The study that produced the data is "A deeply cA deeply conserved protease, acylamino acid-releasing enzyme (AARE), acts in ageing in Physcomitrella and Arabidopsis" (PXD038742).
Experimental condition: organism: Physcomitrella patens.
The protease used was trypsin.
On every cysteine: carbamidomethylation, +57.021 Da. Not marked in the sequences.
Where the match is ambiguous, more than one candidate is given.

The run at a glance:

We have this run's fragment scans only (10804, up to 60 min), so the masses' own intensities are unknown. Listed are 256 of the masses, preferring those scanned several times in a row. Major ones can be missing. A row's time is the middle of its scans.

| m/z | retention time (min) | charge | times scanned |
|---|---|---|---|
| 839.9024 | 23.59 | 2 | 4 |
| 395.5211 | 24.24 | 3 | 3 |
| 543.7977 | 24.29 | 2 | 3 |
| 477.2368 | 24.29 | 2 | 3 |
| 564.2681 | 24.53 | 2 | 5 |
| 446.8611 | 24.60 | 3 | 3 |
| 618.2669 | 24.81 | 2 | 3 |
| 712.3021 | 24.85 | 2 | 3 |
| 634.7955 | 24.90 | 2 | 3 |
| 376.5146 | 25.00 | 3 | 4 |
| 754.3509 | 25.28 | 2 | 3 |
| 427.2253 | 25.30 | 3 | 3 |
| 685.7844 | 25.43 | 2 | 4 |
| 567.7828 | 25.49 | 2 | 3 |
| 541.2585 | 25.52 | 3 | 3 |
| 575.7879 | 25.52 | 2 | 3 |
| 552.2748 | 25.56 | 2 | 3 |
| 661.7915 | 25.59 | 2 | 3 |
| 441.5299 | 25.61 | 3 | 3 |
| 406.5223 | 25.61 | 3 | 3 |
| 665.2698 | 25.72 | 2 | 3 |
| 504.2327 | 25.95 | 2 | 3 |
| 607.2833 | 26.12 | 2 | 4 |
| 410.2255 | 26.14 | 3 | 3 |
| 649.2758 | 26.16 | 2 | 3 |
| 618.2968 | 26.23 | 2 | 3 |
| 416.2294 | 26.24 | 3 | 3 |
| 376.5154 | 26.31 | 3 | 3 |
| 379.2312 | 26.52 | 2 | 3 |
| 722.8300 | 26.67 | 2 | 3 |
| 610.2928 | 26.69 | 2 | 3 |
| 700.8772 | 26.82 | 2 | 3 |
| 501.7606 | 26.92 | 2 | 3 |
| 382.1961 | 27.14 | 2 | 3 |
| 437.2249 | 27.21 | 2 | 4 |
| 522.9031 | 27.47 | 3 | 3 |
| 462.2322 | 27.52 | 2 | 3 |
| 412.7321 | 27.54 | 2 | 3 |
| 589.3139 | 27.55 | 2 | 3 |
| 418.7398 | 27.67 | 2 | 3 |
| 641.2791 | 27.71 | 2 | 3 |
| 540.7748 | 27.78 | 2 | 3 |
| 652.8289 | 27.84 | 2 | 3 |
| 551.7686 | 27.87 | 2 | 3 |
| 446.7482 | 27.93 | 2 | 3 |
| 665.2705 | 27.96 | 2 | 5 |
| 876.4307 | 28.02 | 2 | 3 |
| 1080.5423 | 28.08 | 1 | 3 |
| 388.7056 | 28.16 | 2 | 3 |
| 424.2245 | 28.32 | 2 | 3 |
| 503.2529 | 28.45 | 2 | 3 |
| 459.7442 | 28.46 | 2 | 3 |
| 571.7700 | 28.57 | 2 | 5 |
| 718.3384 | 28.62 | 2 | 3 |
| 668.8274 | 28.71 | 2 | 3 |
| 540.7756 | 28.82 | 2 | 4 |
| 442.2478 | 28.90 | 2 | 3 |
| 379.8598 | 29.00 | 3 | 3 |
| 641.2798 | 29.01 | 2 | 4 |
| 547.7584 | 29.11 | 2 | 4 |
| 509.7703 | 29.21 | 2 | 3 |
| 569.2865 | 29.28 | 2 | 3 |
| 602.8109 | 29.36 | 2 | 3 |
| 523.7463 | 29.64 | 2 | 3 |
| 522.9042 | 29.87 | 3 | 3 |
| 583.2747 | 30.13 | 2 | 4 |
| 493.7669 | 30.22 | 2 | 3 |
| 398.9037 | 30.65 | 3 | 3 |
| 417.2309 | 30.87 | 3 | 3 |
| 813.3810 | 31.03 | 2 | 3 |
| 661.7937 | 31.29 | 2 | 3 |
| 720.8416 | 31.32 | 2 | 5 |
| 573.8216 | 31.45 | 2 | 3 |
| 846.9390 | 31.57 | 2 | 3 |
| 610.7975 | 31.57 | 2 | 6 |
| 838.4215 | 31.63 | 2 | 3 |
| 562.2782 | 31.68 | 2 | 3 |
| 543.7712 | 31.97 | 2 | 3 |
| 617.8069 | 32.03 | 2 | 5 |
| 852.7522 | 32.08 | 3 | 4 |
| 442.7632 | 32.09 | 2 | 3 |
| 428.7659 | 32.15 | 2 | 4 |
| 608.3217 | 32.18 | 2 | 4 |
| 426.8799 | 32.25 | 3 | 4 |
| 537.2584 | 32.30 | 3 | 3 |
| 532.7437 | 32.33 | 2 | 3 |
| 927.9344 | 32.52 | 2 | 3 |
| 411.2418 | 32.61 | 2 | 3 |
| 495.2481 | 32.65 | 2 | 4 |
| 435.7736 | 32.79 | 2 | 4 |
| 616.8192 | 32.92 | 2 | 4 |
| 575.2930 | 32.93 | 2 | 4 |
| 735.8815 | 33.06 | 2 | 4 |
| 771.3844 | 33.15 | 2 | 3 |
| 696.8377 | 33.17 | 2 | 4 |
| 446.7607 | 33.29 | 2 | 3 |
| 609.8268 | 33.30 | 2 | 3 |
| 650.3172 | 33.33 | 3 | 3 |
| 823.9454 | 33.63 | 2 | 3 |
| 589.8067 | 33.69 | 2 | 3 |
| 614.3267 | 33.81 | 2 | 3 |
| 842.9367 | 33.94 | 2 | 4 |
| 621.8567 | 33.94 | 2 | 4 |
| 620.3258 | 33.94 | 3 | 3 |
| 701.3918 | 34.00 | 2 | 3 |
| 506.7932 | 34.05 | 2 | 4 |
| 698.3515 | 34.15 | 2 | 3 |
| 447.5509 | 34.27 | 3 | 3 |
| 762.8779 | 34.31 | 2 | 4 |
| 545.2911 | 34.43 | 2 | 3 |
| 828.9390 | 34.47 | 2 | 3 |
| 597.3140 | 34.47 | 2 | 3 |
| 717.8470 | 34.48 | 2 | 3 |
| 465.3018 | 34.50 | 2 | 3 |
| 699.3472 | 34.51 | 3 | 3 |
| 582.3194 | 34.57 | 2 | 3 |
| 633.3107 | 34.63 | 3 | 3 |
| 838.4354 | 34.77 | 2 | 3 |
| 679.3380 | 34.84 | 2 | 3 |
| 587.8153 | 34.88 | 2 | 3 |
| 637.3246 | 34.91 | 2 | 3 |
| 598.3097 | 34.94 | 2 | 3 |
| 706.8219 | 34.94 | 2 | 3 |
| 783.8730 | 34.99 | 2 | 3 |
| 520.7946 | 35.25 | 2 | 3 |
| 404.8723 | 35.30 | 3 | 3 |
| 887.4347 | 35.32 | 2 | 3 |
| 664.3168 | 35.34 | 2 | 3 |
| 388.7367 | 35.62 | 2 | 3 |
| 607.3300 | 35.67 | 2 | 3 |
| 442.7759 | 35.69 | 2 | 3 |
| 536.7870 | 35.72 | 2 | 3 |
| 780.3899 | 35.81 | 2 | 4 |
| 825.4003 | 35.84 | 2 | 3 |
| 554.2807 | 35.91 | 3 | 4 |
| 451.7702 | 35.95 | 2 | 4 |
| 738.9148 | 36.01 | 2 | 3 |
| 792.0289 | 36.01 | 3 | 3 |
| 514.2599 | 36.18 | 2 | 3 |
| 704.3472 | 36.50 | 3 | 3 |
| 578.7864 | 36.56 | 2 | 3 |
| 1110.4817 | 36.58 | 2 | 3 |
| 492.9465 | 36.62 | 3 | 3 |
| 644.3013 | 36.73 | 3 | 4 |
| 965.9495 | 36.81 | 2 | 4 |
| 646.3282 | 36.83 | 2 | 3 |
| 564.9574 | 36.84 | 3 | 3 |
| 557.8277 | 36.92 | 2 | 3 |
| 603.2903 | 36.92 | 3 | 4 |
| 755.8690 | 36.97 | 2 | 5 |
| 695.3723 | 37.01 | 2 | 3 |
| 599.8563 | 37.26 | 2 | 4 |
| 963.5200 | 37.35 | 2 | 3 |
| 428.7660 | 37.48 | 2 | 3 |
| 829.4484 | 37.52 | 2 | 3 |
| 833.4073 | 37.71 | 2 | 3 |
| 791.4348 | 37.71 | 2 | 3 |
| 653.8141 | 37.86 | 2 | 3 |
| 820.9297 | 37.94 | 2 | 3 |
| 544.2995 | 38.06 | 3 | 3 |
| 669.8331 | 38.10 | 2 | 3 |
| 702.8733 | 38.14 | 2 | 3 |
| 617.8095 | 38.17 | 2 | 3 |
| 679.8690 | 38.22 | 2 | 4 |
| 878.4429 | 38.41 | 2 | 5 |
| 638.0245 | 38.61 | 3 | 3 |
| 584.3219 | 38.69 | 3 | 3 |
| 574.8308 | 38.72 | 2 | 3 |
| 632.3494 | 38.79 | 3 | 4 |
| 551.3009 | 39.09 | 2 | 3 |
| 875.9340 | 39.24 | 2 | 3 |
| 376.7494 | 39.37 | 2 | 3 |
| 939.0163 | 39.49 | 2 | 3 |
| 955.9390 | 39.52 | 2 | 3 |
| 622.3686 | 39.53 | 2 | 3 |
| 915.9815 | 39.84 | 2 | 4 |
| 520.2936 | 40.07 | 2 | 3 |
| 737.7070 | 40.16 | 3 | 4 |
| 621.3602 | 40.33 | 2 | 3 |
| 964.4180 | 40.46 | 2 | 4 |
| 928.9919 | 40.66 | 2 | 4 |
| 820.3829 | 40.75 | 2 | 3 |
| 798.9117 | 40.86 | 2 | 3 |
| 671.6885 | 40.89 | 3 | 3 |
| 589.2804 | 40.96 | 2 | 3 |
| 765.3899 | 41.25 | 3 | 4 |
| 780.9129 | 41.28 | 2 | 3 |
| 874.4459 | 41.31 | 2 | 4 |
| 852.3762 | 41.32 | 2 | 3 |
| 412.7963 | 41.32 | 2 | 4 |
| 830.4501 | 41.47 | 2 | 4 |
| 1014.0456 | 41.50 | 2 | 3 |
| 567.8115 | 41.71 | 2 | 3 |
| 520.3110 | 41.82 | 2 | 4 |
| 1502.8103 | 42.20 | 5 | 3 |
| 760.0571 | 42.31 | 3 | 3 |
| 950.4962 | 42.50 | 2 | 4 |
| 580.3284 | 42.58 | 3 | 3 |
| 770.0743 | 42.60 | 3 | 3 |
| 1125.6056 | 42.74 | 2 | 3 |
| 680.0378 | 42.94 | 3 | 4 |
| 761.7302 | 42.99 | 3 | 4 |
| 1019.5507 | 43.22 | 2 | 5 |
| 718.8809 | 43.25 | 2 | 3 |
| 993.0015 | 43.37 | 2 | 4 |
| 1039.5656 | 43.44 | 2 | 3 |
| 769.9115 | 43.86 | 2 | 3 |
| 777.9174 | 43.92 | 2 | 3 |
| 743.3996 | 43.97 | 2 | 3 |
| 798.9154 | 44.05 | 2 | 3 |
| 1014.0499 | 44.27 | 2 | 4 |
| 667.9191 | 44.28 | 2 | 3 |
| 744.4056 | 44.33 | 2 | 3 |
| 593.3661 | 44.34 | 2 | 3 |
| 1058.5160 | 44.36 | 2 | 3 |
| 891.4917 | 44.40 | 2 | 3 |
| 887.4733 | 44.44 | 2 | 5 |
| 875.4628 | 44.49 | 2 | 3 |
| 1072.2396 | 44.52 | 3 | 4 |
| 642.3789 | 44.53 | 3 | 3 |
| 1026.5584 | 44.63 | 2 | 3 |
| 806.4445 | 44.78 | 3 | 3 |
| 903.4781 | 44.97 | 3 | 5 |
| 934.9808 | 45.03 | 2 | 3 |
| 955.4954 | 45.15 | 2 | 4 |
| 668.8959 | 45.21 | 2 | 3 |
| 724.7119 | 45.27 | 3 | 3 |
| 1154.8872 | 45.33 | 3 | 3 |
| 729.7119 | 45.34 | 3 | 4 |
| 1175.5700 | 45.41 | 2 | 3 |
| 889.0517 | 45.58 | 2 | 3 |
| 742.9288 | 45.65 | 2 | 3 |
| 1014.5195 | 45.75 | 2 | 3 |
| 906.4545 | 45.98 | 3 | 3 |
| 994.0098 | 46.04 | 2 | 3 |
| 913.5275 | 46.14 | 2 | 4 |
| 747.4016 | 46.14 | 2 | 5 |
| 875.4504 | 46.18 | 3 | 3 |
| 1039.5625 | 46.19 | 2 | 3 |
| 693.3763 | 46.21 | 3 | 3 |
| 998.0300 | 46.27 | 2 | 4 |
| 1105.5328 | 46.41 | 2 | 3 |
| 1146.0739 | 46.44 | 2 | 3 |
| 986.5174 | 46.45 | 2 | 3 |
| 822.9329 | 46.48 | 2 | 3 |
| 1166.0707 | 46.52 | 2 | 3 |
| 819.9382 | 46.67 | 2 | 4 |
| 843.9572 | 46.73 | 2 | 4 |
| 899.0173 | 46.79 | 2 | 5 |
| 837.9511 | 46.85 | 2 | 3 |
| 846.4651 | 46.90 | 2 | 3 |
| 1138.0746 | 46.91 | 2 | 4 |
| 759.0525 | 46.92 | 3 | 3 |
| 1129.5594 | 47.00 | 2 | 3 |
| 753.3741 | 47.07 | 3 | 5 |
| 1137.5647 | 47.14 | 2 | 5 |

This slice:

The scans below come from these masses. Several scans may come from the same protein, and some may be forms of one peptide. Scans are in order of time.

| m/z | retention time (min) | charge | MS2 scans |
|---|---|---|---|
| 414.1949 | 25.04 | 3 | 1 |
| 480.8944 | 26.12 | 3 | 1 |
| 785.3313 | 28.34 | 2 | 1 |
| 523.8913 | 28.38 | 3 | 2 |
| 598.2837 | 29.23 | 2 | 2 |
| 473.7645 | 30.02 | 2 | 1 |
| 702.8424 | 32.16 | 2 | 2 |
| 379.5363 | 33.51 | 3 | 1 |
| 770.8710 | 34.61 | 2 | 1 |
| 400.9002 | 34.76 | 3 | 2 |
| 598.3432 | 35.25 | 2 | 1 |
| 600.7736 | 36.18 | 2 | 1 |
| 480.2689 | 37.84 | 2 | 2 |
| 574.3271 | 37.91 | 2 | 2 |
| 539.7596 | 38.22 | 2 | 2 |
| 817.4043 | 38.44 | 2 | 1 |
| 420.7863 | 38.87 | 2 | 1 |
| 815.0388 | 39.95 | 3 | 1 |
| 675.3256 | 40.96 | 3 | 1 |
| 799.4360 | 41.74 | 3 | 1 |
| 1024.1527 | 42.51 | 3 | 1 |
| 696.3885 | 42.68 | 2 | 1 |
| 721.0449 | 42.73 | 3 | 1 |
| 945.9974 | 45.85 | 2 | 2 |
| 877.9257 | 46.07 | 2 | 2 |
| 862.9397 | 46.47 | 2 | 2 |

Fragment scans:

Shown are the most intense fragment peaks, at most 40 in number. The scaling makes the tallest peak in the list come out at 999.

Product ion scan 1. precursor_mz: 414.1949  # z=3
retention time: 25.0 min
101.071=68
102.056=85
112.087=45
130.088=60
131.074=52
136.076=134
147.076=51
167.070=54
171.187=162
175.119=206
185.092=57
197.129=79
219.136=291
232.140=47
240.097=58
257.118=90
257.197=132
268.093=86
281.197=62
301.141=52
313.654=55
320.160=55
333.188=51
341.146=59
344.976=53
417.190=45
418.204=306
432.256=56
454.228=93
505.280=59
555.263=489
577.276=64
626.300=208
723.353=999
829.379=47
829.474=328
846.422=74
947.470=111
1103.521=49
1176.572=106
Labelled peaks:
175.119 y1
418.204 y3
555.263 y4
626.300 y5
313.654 y5 2+
723.353 y6
947.470 y8-NH3
341.146 b3-CH4SO
454.228 b4-CH4SO
101.071 Q immonium
102.056 E immonium
112.087 R-NH3 immonium
Match: M[Oxidation]EQLPAHNER (almost certain, 99%)

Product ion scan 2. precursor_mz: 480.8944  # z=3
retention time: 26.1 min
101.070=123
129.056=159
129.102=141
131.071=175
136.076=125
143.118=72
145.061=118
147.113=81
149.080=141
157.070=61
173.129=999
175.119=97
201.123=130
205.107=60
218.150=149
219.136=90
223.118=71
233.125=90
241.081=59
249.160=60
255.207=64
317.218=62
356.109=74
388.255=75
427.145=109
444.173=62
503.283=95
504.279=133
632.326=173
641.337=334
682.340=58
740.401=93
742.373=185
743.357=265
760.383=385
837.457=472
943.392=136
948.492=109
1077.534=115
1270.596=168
Labelled peaks:
175.119 y1
504.279 y4
641.337 y5
740.401 y6
837.457 y7
145.061 b2
948.492 y8-H2O
1077.534 y9-NH3
101.070 Q immonium
Match: SGSDQEPVHEVTR (almost certain, 99%)
Looks chimeric with: SIQEDAVAK [z=2] - y1 147.113, b2 201.123, y2 218.150, y3 317.218, y4 388.255, y5 503.283, y6 632.326, b7 743.357, y7 760.383

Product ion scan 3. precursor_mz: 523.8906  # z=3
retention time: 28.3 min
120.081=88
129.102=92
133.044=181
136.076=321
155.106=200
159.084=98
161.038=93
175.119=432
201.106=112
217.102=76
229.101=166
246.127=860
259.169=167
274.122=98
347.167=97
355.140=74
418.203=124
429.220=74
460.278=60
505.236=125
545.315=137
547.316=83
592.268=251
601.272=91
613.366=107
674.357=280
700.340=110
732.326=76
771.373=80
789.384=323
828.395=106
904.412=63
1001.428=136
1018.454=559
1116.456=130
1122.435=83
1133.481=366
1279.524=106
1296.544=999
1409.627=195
Labelled peaks:
175.119 y1
545.315 y4
674.357 y5
789.384 y6
904.412 y7
1018.454 y8
1133.481 y9
1296.544 y10
1409.627 y11
274.122 b2
429.220 y3-NH3
771.373 y6-H2O
1001.428 y8-NH3
1116.456 y9-NH3
1279.524 y10-NH3
133.044 a1
246.127 a2
136.076 Y immonium
Match: CLYDNDDEVRDR (almost certain, 99%)

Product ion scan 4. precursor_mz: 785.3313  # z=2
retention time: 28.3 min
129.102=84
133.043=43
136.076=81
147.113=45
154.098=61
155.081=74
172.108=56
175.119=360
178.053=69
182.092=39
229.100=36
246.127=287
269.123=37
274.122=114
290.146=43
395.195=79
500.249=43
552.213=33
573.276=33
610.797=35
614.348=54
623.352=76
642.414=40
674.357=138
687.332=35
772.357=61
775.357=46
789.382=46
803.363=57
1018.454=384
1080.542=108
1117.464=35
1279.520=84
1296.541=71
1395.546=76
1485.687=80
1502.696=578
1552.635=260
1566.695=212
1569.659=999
The same neutral mass as scan 3, in a different charge state and at about the same time. Shared peaks include scan 3's b2, y1, y5, y6, y8 and y10.
Labelled peaks:
175.119 y1
290.146 y2
674.357 y5
789.382 y6
395.195 y6 2+
1018.454 y8
1296.541 y10
274.122 b2
552.213 b4
1395.546 b11
772.357 y6-NH3
1279.520 y10-NH3
133.043 a1
246.127 a2
1569.659 precursor
500.249 int DEVR
136.076 Y immonium
Match: CLYDNDDEVRDR (almost certain, 99%)

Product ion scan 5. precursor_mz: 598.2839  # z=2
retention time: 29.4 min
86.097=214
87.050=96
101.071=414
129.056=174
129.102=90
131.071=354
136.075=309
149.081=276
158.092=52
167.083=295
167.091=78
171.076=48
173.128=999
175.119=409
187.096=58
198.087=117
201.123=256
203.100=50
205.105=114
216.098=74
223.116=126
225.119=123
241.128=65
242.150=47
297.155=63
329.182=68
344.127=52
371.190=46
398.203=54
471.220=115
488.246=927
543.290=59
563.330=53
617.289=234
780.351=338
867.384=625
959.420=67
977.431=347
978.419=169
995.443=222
Labelled peaks:
175.119 y1
488.246 y4
617.289 y5
780.351 y6
867.384 y7
995.443 y8
201.123 b2
329.182 b3
158.092 y1-NH3
471.220 y4-NH3
977.431 y8-H2O
978.419 y8-NH3
398.203 b4-H2O
173.128 a2
198.087 int QS-H2O
216.098 int QS
242.150 int LQ
86.097 L/I immonium
101.071 Q immonium
136.075 Y immonium
Match: SLQSYEPTDR (almost certain, 99%)

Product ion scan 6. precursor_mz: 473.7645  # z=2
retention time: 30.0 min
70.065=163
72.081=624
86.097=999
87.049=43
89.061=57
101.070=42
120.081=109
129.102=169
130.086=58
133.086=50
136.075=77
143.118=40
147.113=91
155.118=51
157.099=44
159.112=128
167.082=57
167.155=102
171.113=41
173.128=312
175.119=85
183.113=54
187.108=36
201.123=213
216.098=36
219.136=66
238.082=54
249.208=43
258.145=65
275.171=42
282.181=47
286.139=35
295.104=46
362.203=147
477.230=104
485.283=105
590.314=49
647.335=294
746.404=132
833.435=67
Labelled peaks:
147.113 y1
275.171 y2
362.203 y3
477.230 y4
590.314 y5
647.335 y6
746.404 y7
833.435 y8
201.123 b2
129.102 y1-H2O
130.086 y1-NH3
258.145 y2-NH3
183.113 b2-H2O
282.181 b3-H2O
173.128 a2
143.118 int GI-CO
157.099 int VG
159.112 int SV-CO
171.113 int GI
187.108 int SV
216.098 int SQ
286.139 int GID
72.081 V immonium
86.097 L/I immonium
101.070 Q immonium
Match: LSVGIDSQK (almost certain, 99%)

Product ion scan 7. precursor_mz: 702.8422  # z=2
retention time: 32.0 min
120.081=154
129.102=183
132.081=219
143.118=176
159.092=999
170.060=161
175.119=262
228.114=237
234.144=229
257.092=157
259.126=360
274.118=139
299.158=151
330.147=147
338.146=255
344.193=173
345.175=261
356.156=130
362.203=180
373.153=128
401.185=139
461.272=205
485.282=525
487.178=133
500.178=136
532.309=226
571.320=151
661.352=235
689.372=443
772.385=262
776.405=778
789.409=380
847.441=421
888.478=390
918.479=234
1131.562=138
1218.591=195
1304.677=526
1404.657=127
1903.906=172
Labelled peaks:
234.144 y2
362.203 y3
461.272 y4
532.309 y5
661.352 y6
789.409 y7
888.478 y8
1131.562 y10
1218.591 y11
274.118 b2
129.102 y1-H2O
344.193 y3-H2O
345.175 y3-NH3
772.385 y7-NH3
500.178 b4-NH3
159.092 W immonium
Match: WSNEVQEAVQSK (almost certain, 99%)

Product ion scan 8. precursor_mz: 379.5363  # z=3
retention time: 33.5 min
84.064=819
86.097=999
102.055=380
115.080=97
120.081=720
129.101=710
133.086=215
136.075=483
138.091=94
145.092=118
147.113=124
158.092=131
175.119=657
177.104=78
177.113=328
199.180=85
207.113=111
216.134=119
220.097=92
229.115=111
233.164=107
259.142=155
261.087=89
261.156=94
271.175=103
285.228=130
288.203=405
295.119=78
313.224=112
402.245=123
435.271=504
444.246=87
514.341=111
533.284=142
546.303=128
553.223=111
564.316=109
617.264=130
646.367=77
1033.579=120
Labelled peaks:
175.119 y1
288.203 y2
435.271 y3
564.316 y4
216.134 b2
444.246 b4
158.092 y1-NH3
271.175 y2-NH3
546.303 y4-H2O
86.097 L/I immonium
102.055 E immonium
120.081 F immonium
Match: SKIDEEFLR (almost certain, 99%)

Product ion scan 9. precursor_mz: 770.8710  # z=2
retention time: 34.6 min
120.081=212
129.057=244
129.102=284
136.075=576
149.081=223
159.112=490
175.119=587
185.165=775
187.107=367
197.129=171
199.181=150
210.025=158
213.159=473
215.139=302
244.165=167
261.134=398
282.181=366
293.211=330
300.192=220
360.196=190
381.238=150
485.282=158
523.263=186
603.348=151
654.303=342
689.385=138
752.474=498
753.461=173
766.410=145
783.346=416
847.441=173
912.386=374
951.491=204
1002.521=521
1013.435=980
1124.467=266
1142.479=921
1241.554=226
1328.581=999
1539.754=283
Labelled peaks:
175.119 y1
360.196 y3
523.263 y4
654.303 y5
783.346 y6
912.386 y7
1013.435 y8
1142.479 y9
1241.554 y10
1328.581 y11
213.159 b2
300.192 b3
1124.467 y9-H2O
282.181 b3-H2O
185.165 a2
159.112 int VS-CO
187.107 int VS
136.075 Y immonium
Match: LVSVETEEMYNAR (almost certain, 99%)

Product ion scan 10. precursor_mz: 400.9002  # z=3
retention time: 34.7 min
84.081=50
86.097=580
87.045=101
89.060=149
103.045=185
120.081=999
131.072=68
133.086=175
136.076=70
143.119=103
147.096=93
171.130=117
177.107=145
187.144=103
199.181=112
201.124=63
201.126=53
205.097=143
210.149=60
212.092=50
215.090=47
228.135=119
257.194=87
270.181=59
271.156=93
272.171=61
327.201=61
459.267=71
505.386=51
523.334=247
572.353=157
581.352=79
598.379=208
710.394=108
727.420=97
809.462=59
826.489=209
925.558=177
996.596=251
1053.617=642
Labelled peaks:
272.171 y2
598.379 y5
727.420 y6
826.489 y7
925.558 y8
996.596 y9
1053.617 y10
205.097 b2
581.352 y5-NH3
710.394 y6-NH3
809.462 y7-NH3
228.135 int GAV
270.181 int AVV
327.201 int GAVV
86.097 L/I immonium
120.081 F immonium
Match: FGAVVEGLRPR (almost certain, 99%)

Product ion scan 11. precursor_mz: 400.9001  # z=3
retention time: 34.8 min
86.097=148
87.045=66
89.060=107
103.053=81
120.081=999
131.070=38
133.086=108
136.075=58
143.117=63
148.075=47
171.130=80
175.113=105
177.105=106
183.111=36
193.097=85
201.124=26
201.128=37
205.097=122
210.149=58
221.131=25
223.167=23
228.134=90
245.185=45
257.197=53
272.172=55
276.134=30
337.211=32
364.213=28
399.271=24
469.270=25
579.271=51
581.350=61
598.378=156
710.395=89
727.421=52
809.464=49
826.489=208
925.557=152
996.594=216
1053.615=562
The same precursor as scan 10 and at about the same time. The peaks in common include that scan's b2, y2, y5, y6, y7, y8, y9 and y10.
Labelled peaks:
272.172 y2
598.378 y5
727.421 y6
364.213 y6 2+
826.489 y7
925.557 y8
996.594 y9
1053.615 y10
205.097 b2
276.134 b3
581.350 y5-NH3
710.395 y6-NH3
809.464 y7-NH3
177.105 a2
228.134 int GAV
86.097 L/I immonium
120.081 F immonium
Match: FGAVVEGLRPR (almost certain, 99%)

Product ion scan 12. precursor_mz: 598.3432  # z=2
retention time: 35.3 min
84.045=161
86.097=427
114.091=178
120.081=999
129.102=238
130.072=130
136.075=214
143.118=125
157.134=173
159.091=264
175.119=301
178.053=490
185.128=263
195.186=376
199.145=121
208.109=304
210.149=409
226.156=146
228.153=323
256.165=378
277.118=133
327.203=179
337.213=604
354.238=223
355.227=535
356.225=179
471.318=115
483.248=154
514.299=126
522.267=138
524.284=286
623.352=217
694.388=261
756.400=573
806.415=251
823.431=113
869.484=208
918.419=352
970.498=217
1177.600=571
Labelled peaks:
175.119 y1
514.299 y4
756.400 y7
869.484 y8
185.128 b2
256.165 b3
327.203 b4
157.134 a2
84.045 E-H2O immonium
86.097 L/I immonium
Match: ALAALGGQPEIR (almost certain, 99%)
Looks chimeric with: QPFEAVYVSR [z=2] - y4 524.284, y5 623.352, y6 694.388, y7 823.431, y8 970.498

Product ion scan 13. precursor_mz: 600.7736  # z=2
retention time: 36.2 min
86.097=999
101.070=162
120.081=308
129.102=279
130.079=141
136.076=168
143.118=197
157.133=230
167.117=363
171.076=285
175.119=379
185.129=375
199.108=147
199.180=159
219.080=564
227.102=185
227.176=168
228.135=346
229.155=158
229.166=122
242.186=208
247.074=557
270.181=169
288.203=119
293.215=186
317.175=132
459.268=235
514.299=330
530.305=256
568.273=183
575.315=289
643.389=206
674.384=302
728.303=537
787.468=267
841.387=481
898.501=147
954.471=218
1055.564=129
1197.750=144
Labelled peaks:
175.119 y1
568.273 y4
728.303 y5
841.387 y6
954.471 y7
247.074 b2
219.080 a2
86.097 L/I immonium
136.076 Y immonium
Match: DMLLCETYR (almost certain, 99%)
Looks chimeric with: VMLRPAATGTGVIAGGAVR [z=3] - y5 459.268, y6 530.305, y7 643.389, b11 1055.564

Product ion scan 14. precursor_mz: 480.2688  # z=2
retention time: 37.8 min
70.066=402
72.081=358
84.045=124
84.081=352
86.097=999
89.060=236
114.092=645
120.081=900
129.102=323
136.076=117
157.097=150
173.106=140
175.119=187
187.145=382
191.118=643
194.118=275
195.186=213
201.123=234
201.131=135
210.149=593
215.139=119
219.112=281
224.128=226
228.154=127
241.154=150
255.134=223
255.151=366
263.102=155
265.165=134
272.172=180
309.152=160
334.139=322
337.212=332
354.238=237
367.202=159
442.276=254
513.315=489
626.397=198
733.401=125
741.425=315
Labelled peaks:
175.119 y1
272.172 y2
442.276 y4
513.315 y5
626.397 y6
741.425 y7
219.112 b2
334.139 b3
191.118 a2
263.102 int FD
70.066 P immonium
72.081 V immonium
86.097 L/I immonium
120.081 F immonium
Match: AFDLAAVPR (almost certain, 99%)

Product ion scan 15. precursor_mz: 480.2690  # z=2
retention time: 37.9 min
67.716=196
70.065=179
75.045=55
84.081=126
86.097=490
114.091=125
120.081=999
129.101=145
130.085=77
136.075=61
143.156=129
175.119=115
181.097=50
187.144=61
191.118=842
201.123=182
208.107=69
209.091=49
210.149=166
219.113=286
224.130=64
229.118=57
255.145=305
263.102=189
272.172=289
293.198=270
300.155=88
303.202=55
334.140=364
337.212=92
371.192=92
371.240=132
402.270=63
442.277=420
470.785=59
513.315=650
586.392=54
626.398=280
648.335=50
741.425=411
Same precursor as scan 14 and at about the same time. The peaks in common include that scan's b2, b3, y1, y2, y4, y5, y6 and y7.
Labelled peaks:
175.119 y1
272.172 y2
371.240 y3
442.277 y4
513.315 y5
626.398 y6
741.425 y7
219.113 b2
334.140 b3
255.145 y2-NH3
191.118 a2
201.123 int DL-CO
229.118 int DL
263.102 int FD
300.155 int DLA
371.192 int DLAA
70.065 P immonium
86.097 L/I immonium
120.081 F immonium
Match: AFDLAAVPR (almost certain, 99%)

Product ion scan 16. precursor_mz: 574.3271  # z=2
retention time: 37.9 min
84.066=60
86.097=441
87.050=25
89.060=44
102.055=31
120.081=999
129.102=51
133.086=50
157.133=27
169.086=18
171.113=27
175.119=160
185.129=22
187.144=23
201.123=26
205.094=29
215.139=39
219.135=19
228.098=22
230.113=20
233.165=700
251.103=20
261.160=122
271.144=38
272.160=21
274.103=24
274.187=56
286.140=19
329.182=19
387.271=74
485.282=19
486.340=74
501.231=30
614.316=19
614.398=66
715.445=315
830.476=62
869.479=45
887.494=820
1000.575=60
Labelled peaks:
175.119 y1
274.187 y2
387.271 y3
486.340 y4
614.398 y5
715.445 y6
830.476 y7
887.494 y8
1000.575 y9
261.160 b2
869.479 y8-H2O
233.165 a2
171.113 int LG
230.113 int TQ
274.103 int GDT
286.140 int LGD
329.182 int TQV
86.097 L/I immonium
120.081 F immonium
Match: FLGDTQVLVR (almost certain, 99%)

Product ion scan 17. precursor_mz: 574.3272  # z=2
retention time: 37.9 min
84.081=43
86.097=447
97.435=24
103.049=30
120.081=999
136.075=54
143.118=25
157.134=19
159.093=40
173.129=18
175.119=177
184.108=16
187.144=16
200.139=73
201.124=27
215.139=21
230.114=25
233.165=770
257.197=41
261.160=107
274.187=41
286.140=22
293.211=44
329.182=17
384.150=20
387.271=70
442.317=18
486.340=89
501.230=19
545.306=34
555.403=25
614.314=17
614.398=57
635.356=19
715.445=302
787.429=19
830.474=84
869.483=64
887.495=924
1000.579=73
The same precursor as scan 16 and at about the same time. Shared peaks include scan 16's y2, y3, y4, y5, y6, y7, y8 and y9.
Labelled peaks:
175.119 y1
274.187 y2
387.271 y3
486.340 y4
614.398 y5
715.445 y6
830.474 y7
887.495 y8
1000.579 y9
261.160 b2
869.483 y8-H2O
233.165 a2
230.114 int TQ
286.140 int LGD
329.182 int TQV
86.097 L/I immonium
120.081 F immonium
Match: FLGDTQVLVR (almost certain, 99%)

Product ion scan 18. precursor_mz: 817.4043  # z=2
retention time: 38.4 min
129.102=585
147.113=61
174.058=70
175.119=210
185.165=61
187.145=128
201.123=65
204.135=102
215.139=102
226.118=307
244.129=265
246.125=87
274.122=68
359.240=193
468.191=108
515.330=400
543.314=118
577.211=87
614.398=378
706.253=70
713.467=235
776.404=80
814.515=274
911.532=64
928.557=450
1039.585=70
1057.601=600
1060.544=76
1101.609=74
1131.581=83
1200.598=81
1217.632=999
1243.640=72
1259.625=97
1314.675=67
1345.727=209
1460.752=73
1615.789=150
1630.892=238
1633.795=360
Labelled peaks:
175.119 y1
359.240 y3
515.330 y5
614.398 y6
713.467 y7
814.515 y8
928.557 y9
1057.601 y10
1217.632 y11
1345.727 y12
1460.752 y13
174.058 b1
577.211 b4
706.253 b5
911.532 y9-NH3
1039.585 y10-H2O
1200.598 y11-NH3
1633.795 precursor
201.123 int TV
244.129 int DK
Match: [Acetyl]-MDKCENTVVGVALR (almost certain, 99%)

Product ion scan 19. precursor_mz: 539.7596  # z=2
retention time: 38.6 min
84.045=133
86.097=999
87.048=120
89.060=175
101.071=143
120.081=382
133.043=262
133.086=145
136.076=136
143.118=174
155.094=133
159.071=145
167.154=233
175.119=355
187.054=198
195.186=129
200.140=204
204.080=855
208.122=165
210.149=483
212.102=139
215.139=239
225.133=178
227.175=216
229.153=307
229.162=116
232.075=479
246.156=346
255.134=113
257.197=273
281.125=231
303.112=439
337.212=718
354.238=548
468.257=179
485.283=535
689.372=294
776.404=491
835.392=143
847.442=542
Labelled peaks: none
Match: unassigned

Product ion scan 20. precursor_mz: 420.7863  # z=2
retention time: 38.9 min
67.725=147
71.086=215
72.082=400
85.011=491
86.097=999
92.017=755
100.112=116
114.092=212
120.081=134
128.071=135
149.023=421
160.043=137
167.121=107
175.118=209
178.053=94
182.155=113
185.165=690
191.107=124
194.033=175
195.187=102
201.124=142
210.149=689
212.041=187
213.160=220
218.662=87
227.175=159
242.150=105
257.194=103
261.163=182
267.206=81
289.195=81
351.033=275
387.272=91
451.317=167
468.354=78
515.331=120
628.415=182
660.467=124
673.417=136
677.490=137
Labelled peaks:
175.118 y1
387.272 y3
515.331 y4
628.415 y5
213.160 b2
185.165 a2
72.082 V immonium
86.097 L/I immonium
Match: LVIQLVR (more likely than not, 70%) / another sequence or form (less likely, 30%)

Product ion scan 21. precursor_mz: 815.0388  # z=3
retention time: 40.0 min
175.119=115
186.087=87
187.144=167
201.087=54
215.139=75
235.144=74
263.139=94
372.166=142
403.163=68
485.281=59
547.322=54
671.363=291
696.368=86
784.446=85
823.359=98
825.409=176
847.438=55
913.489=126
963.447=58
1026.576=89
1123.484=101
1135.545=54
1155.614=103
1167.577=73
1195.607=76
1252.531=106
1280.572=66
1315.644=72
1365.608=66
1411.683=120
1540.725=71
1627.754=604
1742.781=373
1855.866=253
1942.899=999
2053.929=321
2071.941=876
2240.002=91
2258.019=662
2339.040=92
Labelled peaks:
175.119 y1
696.368 y6
825.409 y7
1195.607 y10
1411.683 y12
1540.725 y13
1627.754 y14
1742.781 y15
1855.866 y16
1942.899 y17
2071.941 y18
2258.019 y19
186.087 b2
372.166 b3
963.447 y17-NH3 2+
2053.929 y18-H2O
2240.002 y19-H2O
403.163 int WES
Match: NAWESLDSESERVDEYSLGTR (almost certain, 99%)
Looks chimeric with: EALCELEIPHVYR [z=2] - b2 201.087, y5 671.363, y6 784.446, y7 913.489, y8 1026.576, y9 1155.614, y10 1315.644

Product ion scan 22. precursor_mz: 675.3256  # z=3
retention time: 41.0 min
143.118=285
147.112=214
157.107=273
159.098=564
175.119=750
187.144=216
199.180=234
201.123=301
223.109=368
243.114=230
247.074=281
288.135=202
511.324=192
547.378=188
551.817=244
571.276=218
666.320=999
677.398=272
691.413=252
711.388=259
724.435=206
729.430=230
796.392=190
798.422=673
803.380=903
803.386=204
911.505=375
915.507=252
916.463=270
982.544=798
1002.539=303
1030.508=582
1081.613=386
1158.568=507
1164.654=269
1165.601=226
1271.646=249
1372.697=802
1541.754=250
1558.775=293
Labelled peaks:
175.119 y1
666.320 y6
803.380 y7
916.463 y8
1030.508 y9
1158.568 y10
1271.646 y11
1372.697 y12
1558.775 y13
157.107 y1-H2O
571.276 y10-NH3 2+
1541.754 y13-NH3
288.135 int TW
Match: GGSYTWTLQNLHGATFDR (almost certain, 99%)

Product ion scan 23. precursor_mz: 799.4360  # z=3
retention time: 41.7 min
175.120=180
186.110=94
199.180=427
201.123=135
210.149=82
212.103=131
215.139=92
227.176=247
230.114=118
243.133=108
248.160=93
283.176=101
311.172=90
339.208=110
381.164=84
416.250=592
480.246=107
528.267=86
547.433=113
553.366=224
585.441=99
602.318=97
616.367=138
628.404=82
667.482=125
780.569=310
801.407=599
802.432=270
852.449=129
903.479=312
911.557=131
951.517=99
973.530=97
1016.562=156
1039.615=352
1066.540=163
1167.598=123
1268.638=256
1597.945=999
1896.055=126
Labelled peaks:
248.160 y2
416.250 y4
616.367 y6
802.432 y8
903.479 y9
1016.562 y10
227.176 b2
528.267 b5
199.180 a2
Match: LLEGDPLKIDQSALTGESLPATK (highly likely, 90%)
Looks chimeric with: AGTVTVDVTSAIGEFK [z=2] - b3 230.114, y4 480.246, y8 852.449, y9 951.517, y10 1066.540

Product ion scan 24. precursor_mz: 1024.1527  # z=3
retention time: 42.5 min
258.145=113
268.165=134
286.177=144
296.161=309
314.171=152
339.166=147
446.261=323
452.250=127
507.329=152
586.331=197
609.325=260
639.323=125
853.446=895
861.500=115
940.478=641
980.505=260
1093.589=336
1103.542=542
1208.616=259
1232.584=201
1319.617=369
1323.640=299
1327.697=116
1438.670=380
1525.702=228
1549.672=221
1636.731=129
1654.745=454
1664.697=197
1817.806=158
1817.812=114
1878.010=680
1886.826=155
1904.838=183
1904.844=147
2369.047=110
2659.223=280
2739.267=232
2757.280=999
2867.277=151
Labelled peaks:
446.261 y4
609.325 y5
853.446 y7
940.478 y8
1103.542 y9
1232.584 y10
1319.617 y11
1549.672 y13
1664.697 y14
2757.280 y24
314.171 b3
258.145 y2-H2O
2739.267 y24-H2O
296.161 b3-H2O
286.177 a3
507.329 int PPALK
Match: [Acetyl]-ASLPPALKKDDDIDDDSEYSPFYGIEK (highly likely, 90%)

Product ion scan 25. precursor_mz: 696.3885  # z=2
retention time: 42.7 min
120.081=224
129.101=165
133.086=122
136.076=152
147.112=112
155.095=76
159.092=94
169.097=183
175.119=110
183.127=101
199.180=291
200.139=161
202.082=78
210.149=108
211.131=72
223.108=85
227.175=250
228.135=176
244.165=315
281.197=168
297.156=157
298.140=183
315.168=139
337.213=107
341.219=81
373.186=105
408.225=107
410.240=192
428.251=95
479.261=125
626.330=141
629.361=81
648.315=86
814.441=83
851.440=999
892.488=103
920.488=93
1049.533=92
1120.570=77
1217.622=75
Labelled peaks:
147.112 y1
408.225 y4
479.261 y5
626.330 y6
851.440 y8
227.175 b2
341.219 b3
428.251 b4
129.101 y1-H2O
410.240 b4-H2O
199.180 a2
200.139 int LN-CO
202.082 int NS
228.135 int LN
297.156 int LNS-H2O
315.168 int LNS
373.186 int PQF
648.315 int PQFAGF
120.081 F immonium
Match: LLNSIPQFAGFGK (almost certain, 99%)
Looks chimeric with: ATPAEWVDYLPK [z=2] - y2 244.165, y7 920.488, y8 1049.533, y9 1120.570, y10 1217.622

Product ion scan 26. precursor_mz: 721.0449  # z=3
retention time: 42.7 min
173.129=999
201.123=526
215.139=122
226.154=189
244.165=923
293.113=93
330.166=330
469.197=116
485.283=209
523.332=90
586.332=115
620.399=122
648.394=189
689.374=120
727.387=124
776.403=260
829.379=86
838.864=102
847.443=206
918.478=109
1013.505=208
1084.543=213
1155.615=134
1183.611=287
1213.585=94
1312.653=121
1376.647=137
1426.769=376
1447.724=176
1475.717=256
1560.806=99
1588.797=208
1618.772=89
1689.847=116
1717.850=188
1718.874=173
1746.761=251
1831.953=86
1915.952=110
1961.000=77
Labelled peaks:
244.165 y2
1426.769 y13
1718.874 y15
1831.953 y16
1961.000 y17
201.123 b2
330.166 b3
226.154 y2-H2O
173.129 a2
293.113 int YE
Match: SLELYEPSERPFDLAAVPK (highly likely, 90%)

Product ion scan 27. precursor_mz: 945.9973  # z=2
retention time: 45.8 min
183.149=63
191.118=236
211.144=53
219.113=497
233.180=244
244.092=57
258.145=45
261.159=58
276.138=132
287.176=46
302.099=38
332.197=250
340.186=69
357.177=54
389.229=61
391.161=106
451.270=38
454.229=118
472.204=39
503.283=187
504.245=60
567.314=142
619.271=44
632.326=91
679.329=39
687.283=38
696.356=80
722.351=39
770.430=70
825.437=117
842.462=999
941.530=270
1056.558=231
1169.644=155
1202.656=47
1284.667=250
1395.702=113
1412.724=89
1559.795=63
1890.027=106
Labelled peaks:
503.283 y4
632.326 y5
842.462 y7
941.530 y8
1056.558 y9
1169.644 y10
1284.667 y11
1412.724 y12
1559.795 y13
219.113 b2
332.197 b3
722.351 b6
258.145 y2-H2O
825.437 y7-NH3
1395.702 y12-NH3
191.118 a2
183.149 int PL-CO
211.144 int PL
244.092 int QD
261.159 int FL
340.186 int PLE
357.177 int QDL
391.161 int FQD
454.229 int PLEN
472.204 int QDLD
504.245 int LFQD
567.314 int PLENL
696.356 int PLENLE
Match: AFLFQDLDVPLENLEK (almost certain, 99%)

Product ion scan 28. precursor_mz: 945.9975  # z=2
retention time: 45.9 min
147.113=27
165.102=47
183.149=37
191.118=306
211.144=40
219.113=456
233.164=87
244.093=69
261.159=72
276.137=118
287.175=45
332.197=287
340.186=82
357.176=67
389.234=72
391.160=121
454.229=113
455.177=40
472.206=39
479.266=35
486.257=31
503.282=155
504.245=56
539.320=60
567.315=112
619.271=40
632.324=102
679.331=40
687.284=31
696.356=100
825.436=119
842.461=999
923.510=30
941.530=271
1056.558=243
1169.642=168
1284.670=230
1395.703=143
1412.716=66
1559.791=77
Same precursor as scan 27 and at about the same time. Recurring here: that scan's y5, y7, y8, y9, y10, y11, y12 and y13.
Labelled peaks:
147.113 y1
503.282 y4
632.324 y5
842.461 y7
941.530 y8
1056.558 y9
1169.642 y10
1284.670 y11
1412.716 y12
1559.791 y13
219.113 b2
332.197 b3
479.266 b4
486.257 y4-NH3
825.436 y7-NH3
1395.703 y12-NH3
191.118 a2
183.149 int PL-CO
211.144 int PL
233.164 int FL-CO
244.093 int QD
261.159 int FL
340.186 int PLE
357.176 int QDL
391.160 int FQD
454.229 int PLEN
472.206 int QDLD
504.245 int LFQD
567.315 int PLENL
696.356 int PLENLE
Match: AFLFQDLDVPLENLEK (almost certain, 99%)

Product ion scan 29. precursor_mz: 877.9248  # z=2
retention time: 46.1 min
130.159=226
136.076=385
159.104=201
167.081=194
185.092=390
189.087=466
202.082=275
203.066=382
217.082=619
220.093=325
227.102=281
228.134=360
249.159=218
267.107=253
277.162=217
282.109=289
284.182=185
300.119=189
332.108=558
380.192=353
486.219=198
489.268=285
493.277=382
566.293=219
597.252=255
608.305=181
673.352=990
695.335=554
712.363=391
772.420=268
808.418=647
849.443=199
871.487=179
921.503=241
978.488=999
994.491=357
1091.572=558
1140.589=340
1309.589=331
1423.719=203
Labelled peaks:
220.093 y2
712.363 y6
1140.589 y10
217.082 b2
332.108 b3
1309.589 b12
202.082 y2-H2O
203.066 y2-NH3
695.335 y6-NH3
808.418 y7-NH3
921.503 y8-NH3
597.252 b6-H2O
189.087 a2
282.109 int DPS-H2O
300.119 int DPS
380.192 int IHE
486.219 int PSVSD
493.277 int IIHE
Match: SEDPSVSDIIHEIINS (highly likely, 90%)

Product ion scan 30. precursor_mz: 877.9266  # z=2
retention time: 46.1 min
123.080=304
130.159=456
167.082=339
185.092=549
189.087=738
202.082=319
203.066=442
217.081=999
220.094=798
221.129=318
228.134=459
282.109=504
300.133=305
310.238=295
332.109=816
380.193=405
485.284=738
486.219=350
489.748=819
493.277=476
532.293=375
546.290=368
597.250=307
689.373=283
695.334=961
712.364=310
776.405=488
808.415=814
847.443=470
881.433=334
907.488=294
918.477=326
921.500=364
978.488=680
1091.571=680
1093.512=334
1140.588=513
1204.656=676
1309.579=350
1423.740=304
Same precursor as scan 29 and at about the same time. Shared peaks include scan 29's b2, b3, b12, y2, y6 and y10.
Labelled peaks:
220.094 y2
712.364 y6
1140.588 y10
1423.740 y13
217.081 b2
332.109 b3
1309.579 b12
202.082 y2-H2O
203.066 y2-NH3
695.334 y6-NH3
808.415 y7-NH3
921.500 y8-NH3
597.250 b6-H2O
189.087 a2
167.082 int PS-H2O
185.092 int PS
228.134 int IN
380.193 int IHE
486.219 int PSVSD
493.277 int IIHE
Match: SEDPSVSDIIHEIINS (highly likely, 90%)

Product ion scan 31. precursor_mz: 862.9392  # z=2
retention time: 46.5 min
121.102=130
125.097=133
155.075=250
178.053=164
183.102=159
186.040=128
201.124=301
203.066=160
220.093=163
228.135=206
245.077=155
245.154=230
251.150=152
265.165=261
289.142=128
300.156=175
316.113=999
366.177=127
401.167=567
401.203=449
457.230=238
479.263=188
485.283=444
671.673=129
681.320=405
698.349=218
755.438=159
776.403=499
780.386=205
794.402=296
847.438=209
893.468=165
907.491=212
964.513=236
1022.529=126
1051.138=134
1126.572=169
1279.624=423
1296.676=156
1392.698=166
Labelled peaks:
220.093 y2
698.349 y6
1126.572 y10
1296.676 y12
316.113 b3
1279.624 b12
1392.698 b13
203.066 y2-NH3
681.320 y6-NH3
794.402 y7-NH3
907.491 y8-NH3
300.156 int DIA
366.177 int IHD
479.263 int DIIH
Match: AEDIAVSDIIHDIINS (highly likely, 90%)

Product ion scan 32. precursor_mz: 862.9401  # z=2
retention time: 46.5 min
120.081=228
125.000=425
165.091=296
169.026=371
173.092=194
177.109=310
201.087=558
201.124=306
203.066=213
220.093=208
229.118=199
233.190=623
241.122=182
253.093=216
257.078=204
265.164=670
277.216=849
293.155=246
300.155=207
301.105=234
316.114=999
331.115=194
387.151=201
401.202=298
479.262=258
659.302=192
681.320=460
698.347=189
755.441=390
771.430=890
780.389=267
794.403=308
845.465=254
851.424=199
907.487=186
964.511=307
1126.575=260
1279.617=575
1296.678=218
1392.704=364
The same precursor as scan 31 and at about the same time. Recurring here: that scan's b3, b12, b13, y2, y6, y10 and y12.
Labelled peaks:
220.093 y2
698.347 y6
1126.575 y10
1296.678 y12
201.087 b2
316.114 b3
1279.617 b12
1392.704 b13
203.066 y2-NH3
681.320 y6-NH3
794.403 y7-NH3
907.487 y8-NH3
173.092 a2
300.155 int DIA
479.262 int DIIH
Match: AEDIAVSDIIHDIINS (almost certain, 99%)

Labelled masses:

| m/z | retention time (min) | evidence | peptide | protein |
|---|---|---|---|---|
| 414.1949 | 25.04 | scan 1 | M[Oxidation]EQLPAHNER | Uncharacterized protein (A0A2K1J7H6) |
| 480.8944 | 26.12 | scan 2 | SGSDQEPVHEVTR | Uncharacterized protein (A0A2K1J7H6) |
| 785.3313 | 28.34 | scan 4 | CLYDNDDEVRDR | Coatomer subunit gamma (A9TP01) |
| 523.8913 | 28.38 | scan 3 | CLYDNDDEVRDR | Coatomer subunit gamma (A9TP01) |
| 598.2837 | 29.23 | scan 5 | SLQSYEPTDR | Coatomer subunit gamma (A9TP01) |
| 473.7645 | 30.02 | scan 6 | LSVGIDSQK | Coatomer subunit gamma (A9TP01) |
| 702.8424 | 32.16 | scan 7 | WSNEVQEAVQSK | Coatomer subunit gamma (A9TP01) |
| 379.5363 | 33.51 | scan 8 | SKIDEEFLR | Uncharacterized protein (A0A2K1J7H6) |
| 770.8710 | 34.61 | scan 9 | LVSVETEEMYNAR | Large ribosomal subunit protein uL30m (A0A2K1IBJ2) |
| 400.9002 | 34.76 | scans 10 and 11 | FGAVVEGLRPR | Coatomer subunit gamma (A9TP01) |
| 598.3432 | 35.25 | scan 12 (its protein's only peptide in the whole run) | ALAALGGQPEIR | ribose-5-phosphate isomerase (A0A2K1L6F9) (rests on one peptide) |
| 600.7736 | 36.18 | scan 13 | DMLLCETYR | Uncharacterized protein (A0A2K1J7H6) |
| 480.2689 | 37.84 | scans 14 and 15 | AFDLAAVPR | Coatomer subunit gamma (A9TP01) |
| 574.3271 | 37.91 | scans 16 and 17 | FLGDTQVLVR | Coatomer subunit gamma (A9TP01) |
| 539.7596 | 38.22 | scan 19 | unassigned | - |
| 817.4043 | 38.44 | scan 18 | [Acetyl]-MDKCENTVVGVALR | Uncharacterized protein (A0A2K1J7H6) |
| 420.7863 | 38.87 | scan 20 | LVIQLVR (uncertain) | Large ribosomal subunit protein uL30m (A0A2K1IBJ2), if the peptide is right |
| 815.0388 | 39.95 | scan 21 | NAWESLDSESERVDEYSLGTR | a variant or close relative of Coatomer subunit gamma (A9TP01) |
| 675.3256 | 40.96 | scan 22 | GGSYTWTLQNLHGATFDR | Uncharacterized protein (A0A2K1J7H6) |
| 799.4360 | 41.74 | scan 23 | LLEGDPLKIDQSALTGESLPATK | Plasma membrane ATPase (A0A2K1JL92) |
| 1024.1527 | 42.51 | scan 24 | [Acetyl]-ASLPPALKKDDDIDDDSEYSPFYGIEK | Coatomer subunit gamma (A9TP01) |
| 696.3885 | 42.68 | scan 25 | LLNSIPQFAGFGK | Coatomer subunit gamma (A9TP01) |
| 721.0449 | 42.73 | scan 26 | SLELYEPSERPFDLAAVPK | a variant or close relative of Coatomer subunit gamma (A9TP01) |
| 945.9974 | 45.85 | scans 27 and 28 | AFLFQDLDVPLENLEK | Coatomer subunit gamma (A9TP01) |
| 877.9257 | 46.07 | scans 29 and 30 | SEDPSVSDIIHEIINS | a variant or close relative of Coatomer subunit gamma (A9TP01) |
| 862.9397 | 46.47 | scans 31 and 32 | AEDIAVSDIIHDIINS | Coatomer subunit gamma (A9TP01) |

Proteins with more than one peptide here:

- Scans 1, 2, 8, 13, 18 and 22: 6 peptides of Uncharacterized protein (PHYPA_020593, A0A2K1J7H6, Physcomitrium patens). These scans cover residues 1-14, 209-221, 282-290, 302-310 and 494-521 of its 632 residues.
- Scans 3, 4, 5, 6, 7, 10, 11, 14, 15, 16, 17, 21, 24, 25, 26, 27, 28, 29, 30, 31 and 32: 14 peptides of Coatomer subunit gamma (LOC112278407, A9TP01, Physcomitrium patens) or of its close relatives.